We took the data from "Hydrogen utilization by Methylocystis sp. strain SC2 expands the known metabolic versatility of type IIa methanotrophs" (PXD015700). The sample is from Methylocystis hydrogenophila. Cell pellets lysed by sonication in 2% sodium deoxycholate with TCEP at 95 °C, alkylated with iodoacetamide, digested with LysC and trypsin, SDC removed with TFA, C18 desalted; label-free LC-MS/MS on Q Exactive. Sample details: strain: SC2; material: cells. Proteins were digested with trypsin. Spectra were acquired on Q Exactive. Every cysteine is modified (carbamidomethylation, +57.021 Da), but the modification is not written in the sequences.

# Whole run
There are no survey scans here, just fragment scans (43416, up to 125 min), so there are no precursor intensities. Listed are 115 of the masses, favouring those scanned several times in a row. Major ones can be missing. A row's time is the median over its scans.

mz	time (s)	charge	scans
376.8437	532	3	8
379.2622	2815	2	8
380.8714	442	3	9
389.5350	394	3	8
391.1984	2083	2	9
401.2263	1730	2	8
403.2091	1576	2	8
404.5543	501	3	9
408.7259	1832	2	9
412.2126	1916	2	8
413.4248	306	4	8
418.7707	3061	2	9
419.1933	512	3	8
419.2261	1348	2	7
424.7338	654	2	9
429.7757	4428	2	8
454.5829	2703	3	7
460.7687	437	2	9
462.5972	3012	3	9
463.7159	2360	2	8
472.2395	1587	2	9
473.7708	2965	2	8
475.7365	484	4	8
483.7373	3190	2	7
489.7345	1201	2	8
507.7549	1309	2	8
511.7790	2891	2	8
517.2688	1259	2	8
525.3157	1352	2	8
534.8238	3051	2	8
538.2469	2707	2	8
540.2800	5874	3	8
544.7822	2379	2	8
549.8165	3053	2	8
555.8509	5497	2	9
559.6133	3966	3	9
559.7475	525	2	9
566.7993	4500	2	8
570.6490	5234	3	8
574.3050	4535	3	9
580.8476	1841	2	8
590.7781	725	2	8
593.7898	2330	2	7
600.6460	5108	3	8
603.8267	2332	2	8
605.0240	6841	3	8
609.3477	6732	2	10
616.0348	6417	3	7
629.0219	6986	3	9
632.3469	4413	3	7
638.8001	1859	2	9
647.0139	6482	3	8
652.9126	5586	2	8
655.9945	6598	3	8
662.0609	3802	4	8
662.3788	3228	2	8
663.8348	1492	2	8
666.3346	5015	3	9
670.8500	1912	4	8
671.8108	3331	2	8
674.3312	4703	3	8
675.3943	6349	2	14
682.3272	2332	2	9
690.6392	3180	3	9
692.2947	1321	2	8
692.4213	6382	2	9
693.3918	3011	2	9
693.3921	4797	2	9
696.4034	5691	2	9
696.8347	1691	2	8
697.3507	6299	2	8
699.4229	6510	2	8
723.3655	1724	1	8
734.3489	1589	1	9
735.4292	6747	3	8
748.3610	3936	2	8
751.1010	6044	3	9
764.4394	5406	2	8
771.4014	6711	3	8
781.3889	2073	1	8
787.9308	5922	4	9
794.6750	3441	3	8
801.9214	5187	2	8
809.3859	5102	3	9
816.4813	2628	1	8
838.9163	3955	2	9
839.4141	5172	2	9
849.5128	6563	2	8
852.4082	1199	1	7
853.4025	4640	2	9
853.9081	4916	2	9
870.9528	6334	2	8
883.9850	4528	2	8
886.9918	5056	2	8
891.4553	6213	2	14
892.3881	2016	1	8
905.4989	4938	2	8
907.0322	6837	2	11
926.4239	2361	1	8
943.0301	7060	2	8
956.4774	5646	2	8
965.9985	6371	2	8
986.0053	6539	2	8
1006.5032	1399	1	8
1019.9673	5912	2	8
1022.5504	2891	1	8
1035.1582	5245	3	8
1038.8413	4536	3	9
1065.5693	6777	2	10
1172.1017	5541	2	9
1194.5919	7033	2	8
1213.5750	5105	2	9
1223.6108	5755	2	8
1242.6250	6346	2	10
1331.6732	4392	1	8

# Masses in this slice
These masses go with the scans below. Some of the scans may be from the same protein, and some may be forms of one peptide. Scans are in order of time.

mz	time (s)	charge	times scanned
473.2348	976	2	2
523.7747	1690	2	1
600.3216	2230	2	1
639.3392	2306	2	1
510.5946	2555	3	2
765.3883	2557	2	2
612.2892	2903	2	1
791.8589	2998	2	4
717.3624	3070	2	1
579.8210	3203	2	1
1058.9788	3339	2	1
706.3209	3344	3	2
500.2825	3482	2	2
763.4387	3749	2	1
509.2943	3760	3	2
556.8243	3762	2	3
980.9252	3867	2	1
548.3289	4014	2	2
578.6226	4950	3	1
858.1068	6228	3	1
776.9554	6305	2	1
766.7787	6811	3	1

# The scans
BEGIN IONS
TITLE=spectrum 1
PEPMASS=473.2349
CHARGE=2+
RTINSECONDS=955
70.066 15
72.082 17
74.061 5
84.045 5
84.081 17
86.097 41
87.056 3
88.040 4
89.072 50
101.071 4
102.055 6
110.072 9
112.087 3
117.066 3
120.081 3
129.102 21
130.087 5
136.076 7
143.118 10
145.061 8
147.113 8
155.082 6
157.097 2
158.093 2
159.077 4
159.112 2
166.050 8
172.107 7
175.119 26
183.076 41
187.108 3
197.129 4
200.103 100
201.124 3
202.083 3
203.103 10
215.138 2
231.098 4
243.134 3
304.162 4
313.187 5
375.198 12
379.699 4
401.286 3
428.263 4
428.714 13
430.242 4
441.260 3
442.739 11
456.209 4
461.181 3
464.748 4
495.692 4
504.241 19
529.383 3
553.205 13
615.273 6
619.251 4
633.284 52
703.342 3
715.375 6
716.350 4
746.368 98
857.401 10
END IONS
Top candidate: AQIEEAER
Chance of being right: 99%
Source protein: Replicative DNA helicase (F7D13_00110, A0ABX6EF22, Methylocystis rosea)
Marked peaks: {"200.10": "b_2+", "746.37": "y_6+", "633.28": "y_5+", "86.10": "imm L/I", "183.08": "b_2-NH3+", "175.12": "y_1+", "504.24": "y_4+", "428.71": "y_7-H2O++", "375.20": "y_3+", "857.40": "y_7-NH3+", "172.11": "a_2+", "102.06": "imm E", "615.27": "y_5-H2O+", "313.19": "b_3+", "84.05": "imm E-H2O", "304.16": "y_2+", "101.07": "imm Q", "243.13": "internal-IE", "112.09": "imm R-NH3", "215.14": "internal-IE-CO", "158.09": "y_1-NH3+"}

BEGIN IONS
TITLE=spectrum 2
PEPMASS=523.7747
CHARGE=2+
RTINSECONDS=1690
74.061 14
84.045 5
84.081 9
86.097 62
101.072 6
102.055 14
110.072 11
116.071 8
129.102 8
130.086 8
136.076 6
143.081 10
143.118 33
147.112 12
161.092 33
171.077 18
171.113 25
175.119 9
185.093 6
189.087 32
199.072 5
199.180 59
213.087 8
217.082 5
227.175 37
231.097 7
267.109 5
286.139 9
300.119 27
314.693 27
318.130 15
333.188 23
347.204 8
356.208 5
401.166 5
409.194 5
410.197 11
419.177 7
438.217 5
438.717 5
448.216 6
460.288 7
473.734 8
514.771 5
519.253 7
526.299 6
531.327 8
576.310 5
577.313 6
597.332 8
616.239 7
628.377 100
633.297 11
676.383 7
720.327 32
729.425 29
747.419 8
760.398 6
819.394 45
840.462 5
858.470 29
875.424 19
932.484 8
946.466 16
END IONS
Top candidate: VADYAHELK at M+1
Chance of being right: 90%
Source protein: Iron-sulfur cluster assembly scaffold protein (EHO51_04890, A0A3G8M2C9, Methylocystis rosea)
Marked peaks: {"86.10": "imm L/I", "143.12": "a_2+", "171.11": "b_2+", "875.42": "y_7+", "946.47": "y_8+", "102.06": "imm E", "147.11": "y_1+", "110.07": "imm H", "286.14": "b_3+", "84.08": "imm K-NH3", "597.33": "y_5+", "129.10": "y_1-H2O+", "130.09": "y_1-NH3+", "473.73": "y_8++", "136.08": "imm Y", "760.40": "y_6+", "526.30": "y_4+", "438.72": "y_7++ M+1", "438.22": "y_7++", "84.05": "imm E-H2O"}

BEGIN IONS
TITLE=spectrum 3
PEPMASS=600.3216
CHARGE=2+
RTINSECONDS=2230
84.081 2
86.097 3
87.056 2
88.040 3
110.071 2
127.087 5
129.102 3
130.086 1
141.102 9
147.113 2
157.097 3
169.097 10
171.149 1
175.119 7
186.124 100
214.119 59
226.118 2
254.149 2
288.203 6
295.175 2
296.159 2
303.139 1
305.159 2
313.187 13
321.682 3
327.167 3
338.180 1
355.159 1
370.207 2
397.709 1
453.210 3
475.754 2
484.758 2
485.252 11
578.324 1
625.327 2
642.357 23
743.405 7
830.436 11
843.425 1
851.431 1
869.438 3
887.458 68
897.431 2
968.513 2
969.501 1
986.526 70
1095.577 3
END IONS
Top candidate: NVVGSTPQELR
Chance of being right: 99%
Source protein: Iron-sulfur cluster assembly scaffold protein (EHO51_04890, A0A3G8M2C9, Methylocystis rosea)
Marked peaks: {"186.12": "a_2+", "986.53": "y_9+", "887.46": "y_8+", "214.12": "b_2+", "642.36": "y_5+", "313.19": "b_3+", "485.25": "y_9-NH3++", "830.44": "y_7+", "743.41": "y_6+", "175.12": "y_1+", "288.20": "y_2+", "321.68": "y_5++", "86.10": "imm L/I", "157.10": "internal-VG", "327.17": "internal-TPQ", "129.10": "internal-VG-CO", "968.51": "y_9-H2O+", "87.06": "a_1+", "226.12": "internal-PQ", "625.33": "y_5-NH3+", "295.18": "b_3-H2O+", "370.21": "b_4+", "296.16": "b_3-NH3+", "484.76": "y_9-H2O++", "355.16": "internal-PQE", "969.50": "y_9-NH3+"}

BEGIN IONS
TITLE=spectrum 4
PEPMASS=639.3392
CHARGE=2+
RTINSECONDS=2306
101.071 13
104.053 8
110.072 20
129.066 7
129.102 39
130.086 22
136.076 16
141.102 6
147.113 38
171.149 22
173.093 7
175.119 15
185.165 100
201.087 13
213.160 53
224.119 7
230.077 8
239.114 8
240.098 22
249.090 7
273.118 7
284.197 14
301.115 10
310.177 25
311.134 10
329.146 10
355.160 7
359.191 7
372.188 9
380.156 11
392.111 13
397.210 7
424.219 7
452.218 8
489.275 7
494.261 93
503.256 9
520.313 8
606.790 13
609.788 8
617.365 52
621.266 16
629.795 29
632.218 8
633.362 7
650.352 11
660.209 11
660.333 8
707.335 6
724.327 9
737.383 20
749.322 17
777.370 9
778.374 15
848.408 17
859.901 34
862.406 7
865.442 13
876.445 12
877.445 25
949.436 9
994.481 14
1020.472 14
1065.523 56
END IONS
Top candidate: VIAEQSGVPSYK
Chance of being right: 99%
Source protein: Replicative DNA helicase (F7D13_00110, A0ABX6EF22, Methylocystis rosea)
Marked peaks: {"185.17": "a_2+", "494.26": "y_4+", "1065.52": "y_10+", "213.16": "b_2+", "129.10": "y_1-H2O+", "147.11": "y_1+", "310.18": "y_2+", "130.09": "y_1-NH3+", "737.38": "y_7+", "848.41": "y_8-NH3+", "136.08": "imm Y", "284.20": "b_3+", "994.48": "y_9+", "865.44": "y_8+", "101.07": "imm Q", "201.09": "internal-AE", "650.35": "y_6+", "311.13": "internal-AEQ-H2O", "329.15": "internal-AEQ", "372.19": "internal-QSGV", "397.21": "y_3+", "424.22": "y_8-H2O++", "173.09": "internal-AE-CO", "273.12": "internal-QSG"}
Probable co-eluting peptide: M(+15.99)EDMHPPLYK [z=2] - b_3+ 392.11, y_4+ 520.31, y_5+ 617.37, b_5+ 660.21

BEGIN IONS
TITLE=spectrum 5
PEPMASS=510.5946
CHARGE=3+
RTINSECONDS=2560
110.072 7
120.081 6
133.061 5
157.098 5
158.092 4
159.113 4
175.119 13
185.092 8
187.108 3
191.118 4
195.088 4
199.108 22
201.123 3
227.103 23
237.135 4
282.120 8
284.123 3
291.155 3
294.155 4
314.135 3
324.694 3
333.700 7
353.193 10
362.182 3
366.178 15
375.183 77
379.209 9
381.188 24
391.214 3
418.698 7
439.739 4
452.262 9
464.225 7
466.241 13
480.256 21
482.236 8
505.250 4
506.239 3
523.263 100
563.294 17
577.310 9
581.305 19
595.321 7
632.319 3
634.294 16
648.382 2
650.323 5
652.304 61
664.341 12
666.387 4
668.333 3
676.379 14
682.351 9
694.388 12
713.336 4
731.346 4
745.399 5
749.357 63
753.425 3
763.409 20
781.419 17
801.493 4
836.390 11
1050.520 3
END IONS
Top candidate: VSGHVTISPEGSGFR
Chance of being right: 99%
Source protein: Ribosome hibernation promoting factor (raiA, A0A3G8M7T4, Methylocystis rosea)
Marked peaks: {"523.26": "y_5+", "375.18": "y_7++", "749.36": "y_7+", "652.30": "y_6+", "381.19": "b_4+", "227.10": "internal-PE", "199.11": "internal-PE-CO", "480.26": "b_5+", "763.41": "b_8-H2O+", "581.31": "b_6+", "781.42": "b_8+", "563.29": "b_6-H2O+", "634.29": "y_6-H2O+", "366.18": "y_7-H2O++", "676.38": "b_7-H2O+", "175.12": "y_1+", "466.24": "y_4+", "694.39": "b_7+", "836.39": "y_8+", "353.19": "a_4+", "379.21": "y_3+", "452.26": "a_5+", "282.12": "internal-SGH", "185.09": "internal-SP", "110.07": "imm H", "418.70": "y_8++", "120.08": "imm F", "157.10": "internal-SP-CO", "439.74": "b_9++", "159.11": "a_2+", "158.09": "y_1-NH3+", "237.14": "internal-HV", "294.16": "internal-GHV", "731.35": "y_7-H2O+", "505.25": "y_5-H2O+", "195.09": "internal-GH", "284.12": "internal-PEG", "391.21": "b_8++", "201.12": "internal-VT", "506.24": "y_5-NH3+", "753.43": "a_8+", "314.14": "internal-SPE", "291.16": "b_6++", "362.18": "y_3-NH3+", "187.11": "b_2+", "1050.52": "y_10+"}

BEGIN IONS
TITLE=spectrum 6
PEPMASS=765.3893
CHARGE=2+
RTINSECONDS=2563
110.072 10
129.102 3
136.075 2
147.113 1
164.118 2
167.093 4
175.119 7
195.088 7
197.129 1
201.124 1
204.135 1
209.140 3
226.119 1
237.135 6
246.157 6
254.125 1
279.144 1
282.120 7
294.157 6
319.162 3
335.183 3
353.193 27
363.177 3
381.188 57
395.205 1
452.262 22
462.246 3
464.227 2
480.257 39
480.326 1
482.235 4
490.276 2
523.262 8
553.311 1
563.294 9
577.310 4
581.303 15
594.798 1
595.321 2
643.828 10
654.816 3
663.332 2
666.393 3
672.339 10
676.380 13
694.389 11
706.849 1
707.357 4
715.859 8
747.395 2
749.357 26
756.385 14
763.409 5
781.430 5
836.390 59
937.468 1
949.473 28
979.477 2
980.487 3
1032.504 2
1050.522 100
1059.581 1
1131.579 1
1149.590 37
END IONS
The same neutral mass as scan 5, at another charge and at about the same time. The peaks in common include scan 5's b_5+, b_6+, b_7+, y_1+, y_5+, y_7+, y_8+ and y_10+.
Top candidate: VSGHVTISPEGSGFR
Chance of being right: 99%
Source protein: Ribosome hibernation promoting factor (raiA, A0A3G8M7T4, Methylocystis rosea)
Marked peaks: {"1050.52": "y_10+", "836.39": "y_8+", "381.19": "b_4+", "480.26": "b_5+", "1149.59": "y_11+", "949.47": "y_9+", "353.19": "a_4+", "749.36": "y_7+", "452.26": "a_5+", "581.30": "b_6+", "756.39": "precursor-H2O++", "676.38": "b_7-H2O+", "694.39": "b_7+", "110.07": "imm H", "643.83": "y_12++", "672.34": "y_13++", "563.29": "b_6-H2O+", "523.26": "y_5+", "715.86": "y_14++", "282.12": "internal-SGH", "195.09": "internal-GH", "175.12": "y_1+", "237.14": "internal-HV", "294.16": "internal-GHV", "763.41": "b_8-H2O+", "167.09": "internal-GH-CO", "666.39": "a_7+", "209.14": "internal-HV-CO", "462.25": "b_5-H2O+", "363.18": "b_4-H2O+", "1032.50": "y_10-H2O+", "663.33": "y_13-H2O++", "706.85": "y_14-H2O++", "395.21": "internal-GHVT", "553.31": "a_6+", "201.12": "internal-VT", "226.12": "b_3-H2O+", "1131.58": "y_11-H2O+"}

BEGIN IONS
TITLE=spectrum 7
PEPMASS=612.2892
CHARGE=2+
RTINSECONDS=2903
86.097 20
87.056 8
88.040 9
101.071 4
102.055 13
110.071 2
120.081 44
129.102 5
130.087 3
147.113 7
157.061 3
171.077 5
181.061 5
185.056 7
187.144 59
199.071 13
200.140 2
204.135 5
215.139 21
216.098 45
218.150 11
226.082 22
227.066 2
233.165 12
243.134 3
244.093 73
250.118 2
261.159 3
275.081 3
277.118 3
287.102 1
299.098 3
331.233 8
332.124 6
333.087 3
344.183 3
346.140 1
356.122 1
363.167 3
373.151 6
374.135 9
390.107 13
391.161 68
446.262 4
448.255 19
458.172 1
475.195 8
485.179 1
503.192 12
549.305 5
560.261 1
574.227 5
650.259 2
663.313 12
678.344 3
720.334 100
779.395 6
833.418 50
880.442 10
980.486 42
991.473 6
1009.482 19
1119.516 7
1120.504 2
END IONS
Top candidate: NEFIGGCDIAK
Chance of being right: 99%
Source protein: Glutaredoxin (grxD, A0ABX6EJC5, Methylocystis rosea)
Marked peaks: {"720.33": "y_7+", "244.09": "b_2+", "391.16": "b_3+", "833.42": "y_8+", "216.10": "a_2+", "120.08": "imm F", "980.49": "y_9+", "226.08": "b_2-H2O+", "86.10": "imm L/I", "102.06": "imm E", "390.11": "internal-GGCD", "233.17": "internal-FI-CO", "663.31": "y_6+", "218.15": "y_2+", "88.04": "imm D", "374.14": "b_3-NH3+", "87.06": "a_1+", "331.23": "y_3+", "147.11": "y_1+", "373.15": "b_3-H2O+", "129.10": "y_1-H2O+", "446.26": "y_4+", "130.09": "y_1-NH3+", "277.12": "internal-EF", "363.17": "a_3+", "261.16": "internal-FI", "275.08": "internal-GGC", "333.09": "internal-GCD", "227.07": "b_2-NH3+", "200.14": "y_2-H2O+"}
Probable co-eluting peptide: TLETTETPFGK [z=2] - y_2+ 204.14, b_2+ 215.14, b_3+ 344.18, y_4+ 448.26, y_5+ 549.31, y_6+ 678.34, y_7+ 779.40, y_8+ 880.44, y_9+ 1009.48

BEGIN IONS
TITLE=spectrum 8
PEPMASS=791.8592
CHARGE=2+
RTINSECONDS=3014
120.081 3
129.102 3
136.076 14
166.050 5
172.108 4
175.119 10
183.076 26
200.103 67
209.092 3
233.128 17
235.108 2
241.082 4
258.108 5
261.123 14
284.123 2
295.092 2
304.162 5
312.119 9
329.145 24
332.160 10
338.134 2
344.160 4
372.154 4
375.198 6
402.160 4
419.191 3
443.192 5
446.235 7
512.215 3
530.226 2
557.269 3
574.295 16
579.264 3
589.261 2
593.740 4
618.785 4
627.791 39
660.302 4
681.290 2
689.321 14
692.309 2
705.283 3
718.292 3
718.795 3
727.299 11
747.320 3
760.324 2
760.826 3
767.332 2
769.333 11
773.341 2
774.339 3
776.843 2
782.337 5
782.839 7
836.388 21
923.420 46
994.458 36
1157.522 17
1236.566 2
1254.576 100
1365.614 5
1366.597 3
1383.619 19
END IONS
Top candidate: AQEPYASFDQAAER
Chance of being right: 99%
Source protein: Ribosome hibernation promoting factor (raiA, A0A3G8M7T4, Methylocystis rosea)
Marked peaks: {"1254.58": "y_11+", "200.10": "b_2+", "923.42": "y_8+", "627.79": "y_11++", "994.46": "y_9+", "183.08": "b_2-NH3+", "329.15": "b_3+", "836.39": "y_7+", "1383.62": "y_12+", "1157.52": "y_10+", "233.13": "internal-PY-CO", "574.30": "y_5+", "136.08": "imm Y", "689.32": "y_6+", "261.12": "internal-PY", "332.16": "internal-PYA", "175.12": "y_1+", "312.12": "b_3-NH3+", "446.24": "y_4+", "375.20": "y_3+", "304.16": "y_2+", "258.11": "internal-QE", "1365.61": "y_12-H2O+", "660.30": "b_6+", "618.79": "y_11-H2O++", "172.11": "a_2+", "1366.60": "y_12-NH3+", "579.26": "y_10++", "120.08": "imm F", "419.19": "internal-PYAS", "557.27": "y_5-NH3+", "235.11": "internal-YA", "692.31": "y_12++", "1236.57": "y_11-H2O+", "681.29": "internal-PYASFD", "589.26": "b_5+"}

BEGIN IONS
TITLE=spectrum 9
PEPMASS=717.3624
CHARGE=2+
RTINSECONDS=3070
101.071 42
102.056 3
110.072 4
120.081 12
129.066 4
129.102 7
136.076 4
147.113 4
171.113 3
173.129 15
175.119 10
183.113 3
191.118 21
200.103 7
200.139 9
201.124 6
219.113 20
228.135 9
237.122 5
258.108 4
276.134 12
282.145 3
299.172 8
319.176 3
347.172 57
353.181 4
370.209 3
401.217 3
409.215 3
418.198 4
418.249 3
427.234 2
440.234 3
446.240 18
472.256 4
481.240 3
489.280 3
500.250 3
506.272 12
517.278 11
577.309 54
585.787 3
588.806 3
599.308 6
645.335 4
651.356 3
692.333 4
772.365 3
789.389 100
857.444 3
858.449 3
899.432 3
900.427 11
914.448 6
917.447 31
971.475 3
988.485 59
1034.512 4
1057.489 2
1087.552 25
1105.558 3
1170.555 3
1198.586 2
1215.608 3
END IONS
Top candidate: AFQVAQPDAPAYR
Chance of being right: 99%
Source protein: Replicative DNA helicase (F7D13_00110, A0ABX6EF22, Methylocystis rosea)
Marked peaks: {"789.39": "y_7+", "988.49": "y_9+", "347.17": "b_3+", "577.31": "y_5+", "101.07": "imm Q", "917.45": "y_8+", "1087.55": "y_10+", "191.12": "a_2+", "219.11": "b_2+", "446.24": "b_4+", "120.08": "imm F", "506.27": "y_4+", "276.13": "internal-FQ", "517.28": "b_5+", "900.43": "y_8-NH3+", "175.12": "y_1+", "200.14": "internal-QV-CO", "228.14": "internal-QV", "299.17": "internal-QVA", "200.10": "internal-AQ", "599.31": "y_11-H2O++", "692.33": "y_6+", "136.08": "imm Y", "645.34": "b_6+", "489.28": "a_5+", "899.43": "y_8-H2O+", "1215.61": "y_11+", "319.18": "a_3+", "409.22": "y_3+", "171.11": "internal-VA", "500.25": "b_5-NH3+", "772.37": "y_7-NH3+", "1198.59": "y_11-NH3+"}

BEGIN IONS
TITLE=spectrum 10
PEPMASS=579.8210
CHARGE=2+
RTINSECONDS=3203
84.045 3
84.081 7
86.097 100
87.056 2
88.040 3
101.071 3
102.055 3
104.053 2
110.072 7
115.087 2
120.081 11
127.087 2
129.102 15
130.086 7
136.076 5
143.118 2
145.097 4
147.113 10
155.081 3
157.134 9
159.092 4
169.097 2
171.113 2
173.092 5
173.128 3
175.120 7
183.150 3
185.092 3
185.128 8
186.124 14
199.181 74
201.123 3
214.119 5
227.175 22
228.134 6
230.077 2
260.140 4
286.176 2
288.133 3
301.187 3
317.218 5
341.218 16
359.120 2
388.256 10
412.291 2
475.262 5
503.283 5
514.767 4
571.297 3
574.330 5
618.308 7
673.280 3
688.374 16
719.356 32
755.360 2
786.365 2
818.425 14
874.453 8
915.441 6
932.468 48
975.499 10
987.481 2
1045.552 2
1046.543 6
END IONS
Top candidate: LINVTDDAGIK
Chance of being right: 99%
Source protein: Manganese catalase family protein (F7D13_12700, A0ABX6EJ51, Methylocystis rosea)
Marked peaks: {"86.10": "imm L/I", "199.18": "a_2+", "932.47": "y_9+", "719.36": "y_7+", "227.18": "b_2+", "341.22": "b_3+", "129.10": "y_1-H2O+", "186.12": "internal-NV-CO", "818.43": "y_8+", "388.26": "y_4+", "147.11": "y_1+", "618.31": "y_6+", "84.08": "imm K-NH3", "130.09": "y_1-NH3+", "228.13": "internal-IN", "915.44": "y_9-NH3+", "214.12": "internal-NV", "317.22": "y_3+", "503.28": "y_5+", "514.77": "y_10-NH3++", "88.04": "imm D", "201.12": "internal-VT", "173.13": "internal-VT-CO", "1045.55": "y_10+", "87.06": "imm N", "359.12": "internal-DDAG", "171.11": "internal-GI", "143.12": "internal-GI-CO"}

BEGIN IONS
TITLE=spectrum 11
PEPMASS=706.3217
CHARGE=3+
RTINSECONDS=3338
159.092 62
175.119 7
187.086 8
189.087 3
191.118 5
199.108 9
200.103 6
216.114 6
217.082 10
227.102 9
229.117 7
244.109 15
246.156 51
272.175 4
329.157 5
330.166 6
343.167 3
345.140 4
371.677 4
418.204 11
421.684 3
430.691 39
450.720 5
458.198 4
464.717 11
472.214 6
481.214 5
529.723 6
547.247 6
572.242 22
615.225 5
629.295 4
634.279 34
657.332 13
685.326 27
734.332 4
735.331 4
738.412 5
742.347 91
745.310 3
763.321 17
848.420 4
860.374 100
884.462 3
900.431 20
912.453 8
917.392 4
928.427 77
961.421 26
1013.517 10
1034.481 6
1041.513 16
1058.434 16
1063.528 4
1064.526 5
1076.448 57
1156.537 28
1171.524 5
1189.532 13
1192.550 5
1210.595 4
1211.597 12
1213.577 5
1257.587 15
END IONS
Top candidate: RGDENIGWIDTPESEGDAR
Chance of being right: 99%
Source protein: Ribosome hibernation promoting factor (raiA, A0A3G8M7T4, Methylocystis rosea)
Marked peaks: {"860.37": "y_8+", "742.35": "b_7+", "928.43": "b_8+", "159.09": "imm W", "1076.45": "y_10+", "246.16": "y_2+", "430.69": "y_8++", "634.28": "y_6+", "1156.54": "b_10+", "685.33": "b_6+", "961.42": "y_9+", "572.24": "b_5+", "900.43": "a_8+", "763.32": "y_7+", "1041.51": "b_9+", "1058.43": "y_10-H2O+", "244.11": "internal-GW", "1257.59": "b_11+", "657.33": "a_6+", "1189.53": "y_11+", "464.72": "b_8++", "418.20": "y_4+", "1013.52": "a_9+", "217.08": "internal-DT", "199.11": "internal-TP", "227.10": "internal-PE", "229.12": "internal-ID", "175.12": "y_1+", "472.21": "y_9-H2O++", "330.17": "internal-IDT", "529.72": "y_10-H2O++", "547.25": "y_5+", "216.11": "internal-GW-CO", "481.21": "y_9++", "1171.52": "y_11-H2O+", "329.16": "b_3+", "615.23": "internal-PESEGD", "371.68": "b_7++", "629.30": "b_11++", "458.20": "b_4+", "421.68": "y_8-H2O++", "189.09": "internal-DT-CO", "745.31": "y_7-H2O+", "343.17": "b_6++"}

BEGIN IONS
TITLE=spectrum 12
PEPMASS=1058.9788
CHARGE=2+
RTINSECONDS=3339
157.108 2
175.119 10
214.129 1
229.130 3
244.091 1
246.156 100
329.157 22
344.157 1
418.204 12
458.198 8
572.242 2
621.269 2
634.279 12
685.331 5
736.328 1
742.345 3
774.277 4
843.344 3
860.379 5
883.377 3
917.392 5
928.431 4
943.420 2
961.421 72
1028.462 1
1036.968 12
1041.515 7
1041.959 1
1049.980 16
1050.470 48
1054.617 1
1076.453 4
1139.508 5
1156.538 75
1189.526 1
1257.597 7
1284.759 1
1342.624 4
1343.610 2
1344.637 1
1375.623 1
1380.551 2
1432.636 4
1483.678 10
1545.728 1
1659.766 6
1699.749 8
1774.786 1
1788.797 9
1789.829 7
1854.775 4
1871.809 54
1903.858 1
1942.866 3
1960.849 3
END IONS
Same neutral mass as scan 11, in a different charge state and at about the same time. Recurring here: scan 11's y_1+, y_2+, y_4+, y_6+, y_8+, y_9+, y_10+ and y_11+.
Top candidate: RGDENIGWIDTPESEGDAR
Chance of being right: 99%
Source protein: Ribosome hibernation promoting factor (raiA, A0A3G8M7T4, Methylocystis rosea)
Marked peaks: {"246.16": "y_2+", "1156.54": "b_10+", "961.42": "y_9+", "1871.81": "b_17+", "1050.47": "precursor-NH3++", "329.16": "b_3+", "1049.98": "precursor-H2O++", "634.28": "y_6+", "418.20": "y_4+", "175.12": "y_1+", "1483.68": "b_13+", "1788.80": "y_16+", "1699.75": "b_15+", "458.20": "b_4+", "1257.60": "b_11+", "1041.52": "b_9+", "1659.77": "y_15+", "860.38": "y_8+", "1139.51": "b_10-NH3+", "685.33": "b_6+", "1432.64": "y_13+", "1854.78": "b_17-NH3+", "928.43": "b_8+", "1076.45": "y_10+", "742.35": "b_7+", "1960.85": "y_18+", "843.34": "y_8-NH3+", "1942.87": "b_18+", "229.13": "y_2-NH3+", "572.24": "b_5+", "157.11": "y_1-H2O+", "943.42": "y_9-H2O+", "1375.62": "y_12+", "214.13": "b_2+", "244.09": "internal-EN", "1903.86": "y_17+", "1189.53": "y_11+", "344.16": "y_3-NH3+", "1545.73": "y_14+"}

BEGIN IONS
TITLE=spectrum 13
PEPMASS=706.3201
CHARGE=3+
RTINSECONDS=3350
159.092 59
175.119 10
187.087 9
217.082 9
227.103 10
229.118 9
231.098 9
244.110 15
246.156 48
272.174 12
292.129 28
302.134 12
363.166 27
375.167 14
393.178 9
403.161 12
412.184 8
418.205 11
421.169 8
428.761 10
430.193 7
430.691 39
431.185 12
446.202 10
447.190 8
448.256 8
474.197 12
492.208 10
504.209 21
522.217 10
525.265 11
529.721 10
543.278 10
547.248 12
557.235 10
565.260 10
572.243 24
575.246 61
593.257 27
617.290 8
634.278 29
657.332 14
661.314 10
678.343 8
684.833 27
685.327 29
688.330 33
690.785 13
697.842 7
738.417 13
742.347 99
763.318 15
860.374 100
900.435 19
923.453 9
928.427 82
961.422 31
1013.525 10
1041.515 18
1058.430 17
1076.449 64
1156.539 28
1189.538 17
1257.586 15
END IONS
Same neutral mass as scan 12, in a different charge state and at about the same time. The peaks in common include that scan's y_1+, y_2+, y_4+, y_6+, y_8+, y_9+, y_10+ and y_11+.
Top candidate: RGDENIGWIDTPESEGDAR
Chance of being right: 99%
Source protein: Ribosome hibernation promoting factor (raiA, A0A3G8M7T4, Methylocystis rosea)
Marked peaks: {"860.37": "y_8+", "742.35": "b_7+", "928.43": "b_8+", "1076.45": "y_10+", "159.09": "imm W", "246.16": "y_2+", "430.69": "y_8++", "961.42": "y_9+", "685.33": "b_6+", "634.28": "y_6+", "1156.54": "b_10+", "363.17": "b_7-NH3++", "572.24": "b_5+", "900.44": "a_8+", "1041.52": "b_9+", "1189.54": "y_11+", "1058.43": "y_10-H2O+", "763.32": "y_7+", "1257.59": "b_11+", "244.11": "internal-GW", "657.33": "a_6+", "547.25": "y_5+", "418.21": "y_4+", "227.10": "internal-PE", "529.72": "y_10-H2O++", "175.12": "y_1+", "229.12": "internal-ID", "217.08": "internal-DT"}

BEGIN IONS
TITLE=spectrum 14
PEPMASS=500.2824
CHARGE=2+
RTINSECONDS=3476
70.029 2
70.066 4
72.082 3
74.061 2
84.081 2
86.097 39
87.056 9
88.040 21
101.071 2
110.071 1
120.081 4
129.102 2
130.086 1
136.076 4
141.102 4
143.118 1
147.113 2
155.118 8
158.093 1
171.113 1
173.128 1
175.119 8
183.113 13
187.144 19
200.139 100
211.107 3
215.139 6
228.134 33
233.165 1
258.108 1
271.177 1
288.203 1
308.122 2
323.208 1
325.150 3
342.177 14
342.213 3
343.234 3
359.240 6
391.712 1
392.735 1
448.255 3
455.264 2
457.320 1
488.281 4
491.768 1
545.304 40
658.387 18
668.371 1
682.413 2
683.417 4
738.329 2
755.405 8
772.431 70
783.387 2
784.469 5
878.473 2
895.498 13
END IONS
Top candidate: NINIGEALR
Chance of being right: 99%
Source protein: Ribosome hibernation promoting factor (raiA, A0A3G8M7T4, Methylocystis rosea)
Marked peaks: {"200.14": "a_2+", "772.43": "y_7+", "545.30": "y_5+", "86.10": "imm L/I", "228.13": "b_2+", "658.39": "y_6+", "342.18": "b_3+", "87.06": "a_1+", "175.12": "y_1+", "755.41": "y_7-NH3+", "359.24": "y_3+", "488.28": "y_4+", "342.21": "y_3-NH3+", "325.15": "b_3-NH3+", "211.11": "b_2-NH3+", "455.26": "b_4+", "288.20": "y_2+", "143.12": "internal-IG-CO", "258.11": "internal-GEA", "158.09": "y_1-NH3+", "271.18": "y_2-NH3+", "491.77": "precursor-NH3++", "171.11": "internal-IG"}

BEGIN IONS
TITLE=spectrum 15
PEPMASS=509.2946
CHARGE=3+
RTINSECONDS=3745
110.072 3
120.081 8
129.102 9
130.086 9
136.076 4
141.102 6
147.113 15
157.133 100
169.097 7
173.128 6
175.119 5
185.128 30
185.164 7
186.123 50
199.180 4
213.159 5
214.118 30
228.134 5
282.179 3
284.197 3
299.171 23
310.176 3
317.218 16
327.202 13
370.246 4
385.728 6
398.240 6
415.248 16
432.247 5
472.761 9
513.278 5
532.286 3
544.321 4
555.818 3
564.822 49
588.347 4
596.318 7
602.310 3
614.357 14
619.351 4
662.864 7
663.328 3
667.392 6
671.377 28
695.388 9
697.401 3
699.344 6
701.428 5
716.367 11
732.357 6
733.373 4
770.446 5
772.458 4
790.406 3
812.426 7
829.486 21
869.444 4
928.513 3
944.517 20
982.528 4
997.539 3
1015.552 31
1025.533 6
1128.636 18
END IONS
Top candidate: AINVLADGAIRDGIK
Chance of being right: 99%
Source protein: Glutaredoxin (grxD, A0ABX6EJC5, Methylocystis rosea)
Marked peaks: {"157.13": "a_2+", "186.12": "internal-NV-CO", "564.82": "y_11++", "1015.55": "y_10+", "185.13": "b_2+", "214.12": "internal-NV", "671.38": "y_13++", "299.17": "b_3+", "829.49": "y_8+", "944.52": "y_9+", "1128.64": "y_11+", "317.22": "y_3+", "415.25": "y_8++", "147.11": "y_1+", "614.36": "y_12++", "327.20": "internal-INV", "130.09": "y_1-NH3+", "472.76": "y_9++", "129.10": "y_1-H2O+", "662.86": "y_13-NH3++", "185.16": "internal-VL-CO", "398.24": "b_4+", "213.16": "internal-VL", "228.13": "internal-IN", "432.25": "y_4+", "701.43": "y_6+", "588.35": "y_5+", "370.25": "a_4+", "555.82": "y_11-H2O++", "284.20": "internal-VLA", "997.54": "y_10-H2O+"}

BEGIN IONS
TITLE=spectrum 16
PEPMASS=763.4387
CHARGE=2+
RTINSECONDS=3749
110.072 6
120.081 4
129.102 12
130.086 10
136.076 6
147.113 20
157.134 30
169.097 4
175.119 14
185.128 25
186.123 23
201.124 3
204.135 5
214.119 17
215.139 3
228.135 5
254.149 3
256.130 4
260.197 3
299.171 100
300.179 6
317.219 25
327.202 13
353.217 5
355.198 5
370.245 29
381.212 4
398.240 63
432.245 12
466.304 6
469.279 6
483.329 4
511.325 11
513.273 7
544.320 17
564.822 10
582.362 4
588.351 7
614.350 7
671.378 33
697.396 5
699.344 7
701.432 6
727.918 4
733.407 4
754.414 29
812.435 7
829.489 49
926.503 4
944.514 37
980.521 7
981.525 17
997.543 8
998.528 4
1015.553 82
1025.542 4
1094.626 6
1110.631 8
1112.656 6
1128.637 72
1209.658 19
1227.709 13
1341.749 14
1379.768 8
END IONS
Same neutral mass as scan 15, in a different charge state and at about the same time. The peaks in common include scan 15's y_6+, y_8+, y_9+, y_10+, y_11+, y_11++, y_12++ and y_13++.
Top candidate: AINVLADGAIRDGIK
Chance of being right: 99%
Source protein: Glutaredoxin (grxD, A0ABX6EJC5, Methylocystis rosea)
Marked peaks: {"299.17": "b_3+", "1015.55": "y_10+", "1128.64": "y_11+", "398.24": "b_4+", "829.49": "y_8+", "944.51": "y_9+", "671.38": "y_13++", "157.13": "a_2+", "754.41": "b_8+", "370.25": "a_4+", "317.22": "y_3+", "185.13": "b_2+", "186.12": "internal-NV-CO", "147.11": "y_1+", "1209.66": "b_12+", "214.12": "internal-NV", "1341.75": "y_13+", "327.20": "internal-INV", "1227.71": "y_12+", "432.25": "y_4+", "129.10": "y_1-H2O+", "511.33": "b_5+", "564.82": "y_11++", "130.09": "y_1-NH3+", "1110.63": "y_11-H2O+", "997.54": "y_10-H2O+", "1379.77": "b_14+", "614.35": "y_12++", "588.35": "y_5+", "701.43": "y_6+", "1094.63": "b_11+", "228.14": "internal-IN", "483.33": "a_5+", "582.36": "b_6+", "926.50": "y_9-H2O+", "381.21": "b_4-NH3+", "998.53": "y_10-NH3+", "727.92": "y_14++", "260.20": "y_2+"}

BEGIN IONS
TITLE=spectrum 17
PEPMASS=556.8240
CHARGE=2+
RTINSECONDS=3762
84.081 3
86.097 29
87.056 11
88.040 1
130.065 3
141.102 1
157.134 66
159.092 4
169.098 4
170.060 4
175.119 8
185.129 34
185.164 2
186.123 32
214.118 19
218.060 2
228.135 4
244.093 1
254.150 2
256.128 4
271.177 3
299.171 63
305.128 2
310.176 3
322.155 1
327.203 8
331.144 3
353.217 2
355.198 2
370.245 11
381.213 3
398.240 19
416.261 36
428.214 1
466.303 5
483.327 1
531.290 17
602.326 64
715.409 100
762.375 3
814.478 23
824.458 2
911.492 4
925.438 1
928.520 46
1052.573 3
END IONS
Relative to scan 15, this peptide measures about 413.23 Da lighter. Recurring here: that scan's b_2+, b_3+ and b_4+. Shifted by that mass: that scan's y_5+ to 175.12 (y_1+ here), y_8+ to 416.26 (y_4+ here), y_9+ to 531.29 (y_5+ here), y_10+ to 602.33 (y_6+ here), y_11+ to 715.41 (y_7+ here).
Top candidate: AINVLADGAIR
Chance of being right: 99%
Source protein: Glutaredoxin (grxD, A0ABX6EJC5, Methylocystis rosea)
Marked peaks: {"715.41": "y_7+", "157.13": "a_2+", "602.33": "y_6+", "299.17": "b_3+", "928.52": "y_9+", "416.26": "y_4+", "185.13": "b_2+", "186.12": "internal-NV-CO", "86.10": "imm L/I", "814.48": "y_8+", "398.24": "b_4+", "214.12": "internal-NV", "531.29": "y_5+", "87.06": "imm N", "370.25": "a_4+", "175.12": "y_1+", "327.20": "internal-INV", "911.49": "y_9-NH3+", "228.14": "internal-IN", "381.21": "b_4-NH3+", "271.18": "a_3+", "88.04": "imm D", "244.09": "internal-ADG"}

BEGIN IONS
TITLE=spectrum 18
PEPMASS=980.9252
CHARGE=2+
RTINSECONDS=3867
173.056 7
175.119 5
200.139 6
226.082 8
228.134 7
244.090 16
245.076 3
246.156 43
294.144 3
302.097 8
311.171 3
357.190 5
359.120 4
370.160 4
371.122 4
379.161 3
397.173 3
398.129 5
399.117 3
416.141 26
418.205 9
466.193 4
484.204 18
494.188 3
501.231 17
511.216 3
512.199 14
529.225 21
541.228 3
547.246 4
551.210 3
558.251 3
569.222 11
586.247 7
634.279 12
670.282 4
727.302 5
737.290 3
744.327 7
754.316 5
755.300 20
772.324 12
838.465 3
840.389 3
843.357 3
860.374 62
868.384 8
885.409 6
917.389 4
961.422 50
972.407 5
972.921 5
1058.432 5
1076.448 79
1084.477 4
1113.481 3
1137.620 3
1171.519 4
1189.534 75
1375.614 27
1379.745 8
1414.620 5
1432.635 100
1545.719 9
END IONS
Relative to scan 13, this peptide measures about 156.10 Da lighter. Shared peaks include scan 13's y_2+, y_4+, y_5+, y_6+, y_8+, y_9+, y_10+ and y_11+. Shifted by that mass: that scan's b_5+ to 416.14 (b_4+ here), b_6+ to 529.23 (b_5+ here), b_7+ to 586.25 (b_6+ here), b_8+ to 772.32 (b_7+ here), b_9+ to 885.41 (b_8+ here).
Top candidate: GDENIGWIDTPESEGDAR
Chance of being right: 99%
Source protein: Ribosome hibernation promoting factor (raiA, A0A3G8M7T4, Methylocystis rosea)
Marked peaks: {"1432.64": "y_13+", "1076.45": "y_10+", "1189.53": "y_11+", "860.37": "y_8+", "961.42": "y_9+", "246.16": "y_2+", "1375.61": "y_12+", "416.14": "b_4+", "529.23": "b_5+", "755.30": "b_7-NH3+", "501.23": "a_5+", "512.20": "b_5-NH3+", "772.32": "b_7+", "634.28": "y_6+", "569.22": "b_6-NH3+", "418.21": "y_4+", "1545.72": "y_14+", "868.38": "b_8-NH3+", "302.10": "b_3+", "586.25": "b_6+", "744.33": "a_7+", "173.06": "b_2+", "228.13": "internal-NI", "200.14": "internal-NI-CO", "885.41": "b_8+", "175.12": "y_1+", "972.41": "precursor-NH3++", "398.13": "b_4-H2O+", "754.32": "b_7-H2O+", "1414.62": "b_13+", "1058.43": "y_10-H2O+", "357.19": "internal-IGW", "359.12": "internal-DEN", "1171.52": "y_11-H2O+", "547.25": "y_5+", "511.22": "b_5-H2O+", "399.12": "b_4-NH3+", "558.25": "a_6+", "245.08": "internal-DE"}

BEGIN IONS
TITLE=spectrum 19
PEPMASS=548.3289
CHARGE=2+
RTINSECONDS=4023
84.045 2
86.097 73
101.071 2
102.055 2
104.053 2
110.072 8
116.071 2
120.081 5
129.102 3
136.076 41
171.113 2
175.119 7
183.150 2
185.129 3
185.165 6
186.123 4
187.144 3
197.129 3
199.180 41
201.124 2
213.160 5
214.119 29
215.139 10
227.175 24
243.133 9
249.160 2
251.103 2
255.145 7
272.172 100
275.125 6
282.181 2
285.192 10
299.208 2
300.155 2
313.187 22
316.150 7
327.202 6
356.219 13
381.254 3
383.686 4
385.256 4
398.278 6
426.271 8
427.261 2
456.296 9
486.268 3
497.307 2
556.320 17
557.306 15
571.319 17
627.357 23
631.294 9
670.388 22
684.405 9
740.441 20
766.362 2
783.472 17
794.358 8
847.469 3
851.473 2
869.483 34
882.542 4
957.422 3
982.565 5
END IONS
Top candidate: ILELAGNIPR
Chance of being right: 99%
Source protein: Iron-sulfur cluster assembly scaffold protein (EHO51_04890, A0A3G8M2C9, Methylocystis rosea)
Marked peaks: {"272.17": "y_2+", "86.10": "imm L/I", "199.18": "a_2+", "869.48": "y_8+", "227.18": "b_2+", "627.36": "y_6+", "740.44": "y_7+", "556.32": "y_5+", "356.22": "b_3+", "215.14": "internal-LE-CO", "243.13": "internal-LE", "255.15": "y_2-NH3+", "175.12": "y_1+", "982.57": "y_9+", "385.26": "y_3+", "185.13": "internal-LA", "102.06": "imm E", "851.47": "y_8-H2O+", "84.05": "imm E-H2O"}

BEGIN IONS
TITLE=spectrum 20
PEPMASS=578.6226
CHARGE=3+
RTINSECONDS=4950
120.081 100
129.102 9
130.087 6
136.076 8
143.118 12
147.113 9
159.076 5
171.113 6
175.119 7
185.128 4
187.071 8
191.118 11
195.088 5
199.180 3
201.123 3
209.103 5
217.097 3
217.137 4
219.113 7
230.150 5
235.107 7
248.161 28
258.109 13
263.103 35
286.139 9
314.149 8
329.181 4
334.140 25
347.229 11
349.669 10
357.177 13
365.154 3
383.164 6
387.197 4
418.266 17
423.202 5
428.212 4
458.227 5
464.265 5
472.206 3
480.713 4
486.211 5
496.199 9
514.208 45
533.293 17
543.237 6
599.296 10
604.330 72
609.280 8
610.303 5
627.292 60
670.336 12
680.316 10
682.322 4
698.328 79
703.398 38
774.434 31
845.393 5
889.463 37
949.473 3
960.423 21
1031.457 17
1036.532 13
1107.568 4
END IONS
Top candidate: HGSTMLAFDAVADAVTK
Chance of being right: 99%
Source protein: Iron-sulfur cluster assembly scaffold protein (EHO51_04890, A0A3G8M2C9, Methylocystis rosea)
Marked peaks: {"120.08": "imm F", "698.33": "b_7+", "604.33": "y_6+", "627.29": "b_6+", "514.21": "b_5+", "703.40": "y_7+", "889.46": "y_9+", "263.10": "internal-FD", "774.43": "y_8+", "248.16": "y_2+", "334.14": "internal-AFD", "960.42": "b_9+", "533.29": "y_5+", "1031.46": "b_10+", "418.27": "y_4+", "357.18": "internal-DAVA", "1036.53": "y_10+", "258.11": "internal-ADA", "143.12": "internal-AV-CO", "670.34": "a_7+", "191.12": "internal-AF-CO", "347.23": "y_3+", "349.67": "b_7++", "680.32": "b_7-H2O+", "599.30": "a_6+", "129.10": "y_1-H2O+", "147.11": "y_1+", "496.20": "b_5-H2O+", "286.14": "internal-DAV", "609.28": "b_6-H2O+", "314.15": "b_6++", "187.07": "internal-DA", "219.11": "internal-AF", "235.11": "internal-FD-CO", "171.11": "internal-AV", "383.16": "b_4+", "130.09": "y_1-NH3+", "486.21": "a_5+", "845.39": "b_8+", "159.08": "internal-DA-CO", "195.09": "b_2+", "230.15": "y_2-H2O+", "423.20": "b_8++", "185.13": "internal-LA", "1107.57": "y_11+", "480.71": "b_9++", "365.15": "b_4-H2O+", "201.12": "y_4-NH3++"}

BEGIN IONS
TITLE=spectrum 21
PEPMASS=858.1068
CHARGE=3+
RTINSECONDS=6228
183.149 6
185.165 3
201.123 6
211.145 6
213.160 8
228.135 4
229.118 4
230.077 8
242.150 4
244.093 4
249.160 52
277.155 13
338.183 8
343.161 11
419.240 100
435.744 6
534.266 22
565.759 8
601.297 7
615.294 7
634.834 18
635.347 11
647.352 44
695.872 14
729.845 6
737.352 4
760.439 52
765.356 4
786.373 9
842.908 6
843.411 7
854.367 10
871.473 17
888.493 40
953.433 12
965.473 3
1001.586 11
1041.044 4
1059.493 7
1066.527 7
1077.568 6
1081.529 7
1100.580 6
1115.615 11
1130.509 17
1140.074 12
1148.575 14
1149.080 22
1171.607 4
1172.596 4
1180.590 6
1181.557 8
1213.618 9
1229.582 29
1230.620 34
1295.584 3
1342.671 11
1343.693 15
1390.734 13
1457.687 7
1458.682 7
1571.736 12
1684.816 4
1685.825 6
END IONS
Top candidate: LYSEDLSHGQVIDNLQIIDPFR
Chance of being right: 99%
Source protein: Ribonuclease VapC (vapC, A0A3G8M3R1, Methylocystis rosea)
Marked peaks: {"419.24": "y_3+", "760.44": "y_6+", "249.16": "a_2+", "647.35": "y_5+", "888.49": "y_7+", "1229.58": "b_11+", "1149.08": "y_20++ M+1", "534.27": "y_4+", "1130.51": "b_10+", "871.47": "y_7-NH3+", "1148.58": "y_20++", "277.16": "b_2+", "1140.07": "y_20-NH3++", "1571.74": "b_14+", "1115.62": "y_9+", "343.16": "internal-IDN", "1001.59": "y_8+", "1342.67": "b_12+", "1213.62": "y_10-NH3+", "786.37": "b_14++", "338.18": "internal-LSH", "230.08": "internal-DN", "565.76": "b_10++", "213.16": "internal-VI", "1458.68": "b_13+ M+1", "1457.69": "b_13+", "843.41": "b_15++ M+1", "615.29": "b_11++", "201.12": "internal-LS", "435.74": "y_7-H2O++", "842.91": "b_15++", "1685.83": "b_15+ M+1", "242.15": "internal-LQ", "229.12": "internal-DL", "1684.82": "b_15+", "228.14": "internal-QV", "185.17": "internal-VI-CO"}

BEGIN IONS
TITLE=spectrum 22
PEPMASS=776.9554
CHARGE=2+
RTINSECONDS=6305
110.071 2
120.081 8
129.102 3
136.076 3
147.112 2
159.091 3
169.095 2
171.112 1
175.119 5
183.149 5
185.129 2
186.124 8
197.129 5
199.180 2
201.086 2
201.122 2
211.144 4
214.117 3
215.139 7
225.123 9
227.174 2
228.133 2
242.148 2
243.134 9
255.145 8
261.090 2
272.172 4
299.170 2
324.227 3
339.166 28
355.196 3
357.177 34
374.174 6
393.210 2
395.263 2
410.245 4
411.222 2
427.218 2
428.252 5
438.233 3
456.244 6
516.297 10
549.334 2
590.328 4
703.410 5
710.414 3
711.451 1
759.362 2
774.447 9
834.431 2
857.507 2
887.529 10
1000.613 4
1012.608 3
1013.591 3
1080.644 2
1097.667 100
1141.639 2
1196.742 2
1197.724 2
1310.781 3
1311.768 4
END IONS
Top candidate: ELNVPIIALSQLSR
Chance of being right: 99%
Source protein: Replicative DNA helicase (F7D13_00110, A0ABX6EF22, Methylocystis rosea)
Marked peaks: {"1097.67": "y_10+", "357.18": "b_3+", "339.17": "b_3-H2O+", "887.53": "y_8+", "243.13": "b_2+", "774.45": "y_7+", "225.12": "b_2-H2O+", "186.12": "internal-NV-CO", "215.14": "a_2+", "456.24": "b_4+", "197.13": "internal-VP", "175.12": "y_1+", "703.41": "y_6+", "428.25": "a_4+", "183.15": "internal-PI-CO", "590.33": "y_5+", "1000.61": "y_9+", "211.14": "internal-PI", "214.12": "internal-NV", "438.23": "b_4-H2O+", "1310.78": "y_12+", "324.23": "internal-PII", "395.26": "internal-PIIA", "228.13": "internal-LN", "1196.74": "y_11+", "201.12": "internal-LS", "549.33": "y_10++", "199.18": "internal-II-CO", "1080.64": "y_10-NH3+", "242.15": "internal-QL", "227.17": "internal-II", "185.13": "internal-IA"}

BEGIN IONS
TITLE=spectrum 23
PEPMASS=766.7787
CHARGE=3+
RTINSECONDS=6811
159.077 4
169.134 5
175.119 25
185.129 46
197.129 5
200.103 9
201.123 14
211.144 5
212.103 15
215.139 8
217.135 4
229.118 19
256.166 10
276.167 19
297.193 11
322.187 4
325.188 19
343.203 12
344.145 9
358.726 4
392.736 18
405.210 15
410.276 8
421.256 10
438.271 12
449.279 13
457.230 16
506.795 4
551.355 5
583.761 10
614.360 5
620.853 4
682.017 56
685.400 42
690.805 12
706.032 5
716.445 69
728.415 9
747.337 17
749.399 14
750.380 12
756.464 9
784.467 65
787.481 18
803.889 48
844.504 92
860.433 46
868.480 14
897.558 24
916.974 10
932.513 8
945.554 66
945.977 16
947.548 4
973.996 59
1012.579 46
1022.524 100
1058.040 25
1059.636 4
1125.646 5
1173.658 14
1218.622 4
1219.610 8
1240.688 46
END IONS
Top candidate: RLSVSAAVLDLDLTGAPVVVFR
Chance of being right: 99%
Source protein: Ribosome hibernation promoting factor (raiA, A0A3G8M7T4, Methylocystis rosea)
Marked peaks: {"844.50": "y_8+", "716.45": "y_6+", "945.55": "y_9+", "784.47": "b_8+", "1240.69": "b_12+", "1012.58": "b_10+", "685.40": "b_7+", "175.12": "y_1+", "897.56": "b_9+", "325.19": "internal-GAPV", "229.12": "internal-LD", "392.74": "b_8++", "787.48": "y_7+", "457.23": "internal-LDLD", "1173.66": "y_11+", "201.12": "internal-LS", "449.28": "b_9++", "343.20": "b_7++", "421.26": "y_3+", "344.15": "internal-DLD", "215.14": "internal-LT", "614.36": "b_6+", "197.13": "internal-PV", "169.13": "internal-PV-CO", "358.73": "y_6++", "506.80": "b_10++", "620.85": "b_12++", "322.19": "y_2+", "159.08": "internal-SA"}

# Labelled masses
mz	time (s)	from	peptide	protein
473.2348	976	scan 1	AQIEEAER	Replicative DNA helicase (A0ABX6EF22)
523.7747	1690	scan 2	VADYAHELK at M+1	Iron-sulfur cluster assembly scaffold protein (A0A3G8M2C9)
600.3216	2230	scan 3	NVVGSTPQELR	Iron-sulfur cluster assembly scaffold protein (A0A3G8M2C9)
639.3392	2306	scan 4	VIAEQSGVPSYK	Replicative DNA helicase (A0ABX6EF22)
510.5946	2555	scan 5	VSGHVTISPEGSGFR	raiA
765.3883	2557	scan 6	VSGHVTISPEGSGFR	raiA
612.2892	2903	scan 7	NEFIGGCDIAK	grxD
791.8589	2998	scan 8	AQEPYASFDQAAER	raiA
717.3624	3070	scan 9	AFQVAQPDAPAYR	Replicative DNA helicase (A0ABX6EF22)
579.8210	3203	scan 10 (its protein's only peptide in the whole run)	LINVTDDAGIK	Manganese catalase family protein (A0ABX6EJ51) (rests on one peptide)
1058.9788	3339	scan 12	RGDENIGWIDTPESEGDAR	raiA
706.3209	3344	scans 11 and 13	RGDENIGWIDTPESEGDAR	raiA
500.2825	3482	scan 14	NINIGEALR	raiA
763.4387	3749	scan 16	AINVLADGAIRDGIK	grxD
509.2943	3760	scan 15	AINVLADGAIRDGIK	grxD
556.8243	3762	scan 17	AINVLADGAIR	grxD
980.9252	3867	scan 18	GDENIGWIDTPESEGDAR	raiA
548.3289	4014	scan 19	ILELAGNIPR	Iron-sulfur cluster assembly scaffold protein (A0A3G8M2C9)
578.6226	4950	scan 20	HGSTMLAFDAVADAVTK	Iron-sulfur cluster assembly scaffold protein (A0A3G8M2C9)
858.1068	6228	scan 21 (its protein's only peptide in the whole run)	LYSEDLSHGQVIDNLQIIDPFR	vapC (rests on one peptide)
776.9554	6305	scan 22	ELNVPIIALSQLSR	Replicative DNA helicase (A0ABX6EF22)
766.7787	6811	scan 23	RLSVSAAVLDLDLTGAPVVVFR	raiA

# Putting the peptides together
- Scans 1, 4, 9 and 22: 4 peptides of Replicative DNA helicase (F7D13_00110, A0ABX6EF22, Methylocystis rosea). These scans cover residues 12-24, 156-163, 284-295 and 385-398 of its 501 residues.
- Scans 2, 3, 19 and 20: 4 peptides of Iron-sulfur cluster assembly scaffold protein (EHO51_04890, A0A3G8M2C9, Methylocystis rosea). These scans cover residues 10-19, 52-60, 75-85 and 122-138 of its 141 residues.
- Scans 5, 6, 8, 11, 12, 13, 14, 18 and 23: 6 peptides of Ribosome hibernation promoting factor (raiA, A0A3G8M7T4, Methylocystis rosea). These scans cover residues 9-17, 36-50, 69-82, 145-166 and 179-197 of its 197 residues.
- Scans 7, 15, 16 and 17: 3 peptides of Glutaredoxin (grxD, A0ABX6EJC5, Methylocystis rosea). These scans cover residues 50-64 and 79-89 of its 114 residues.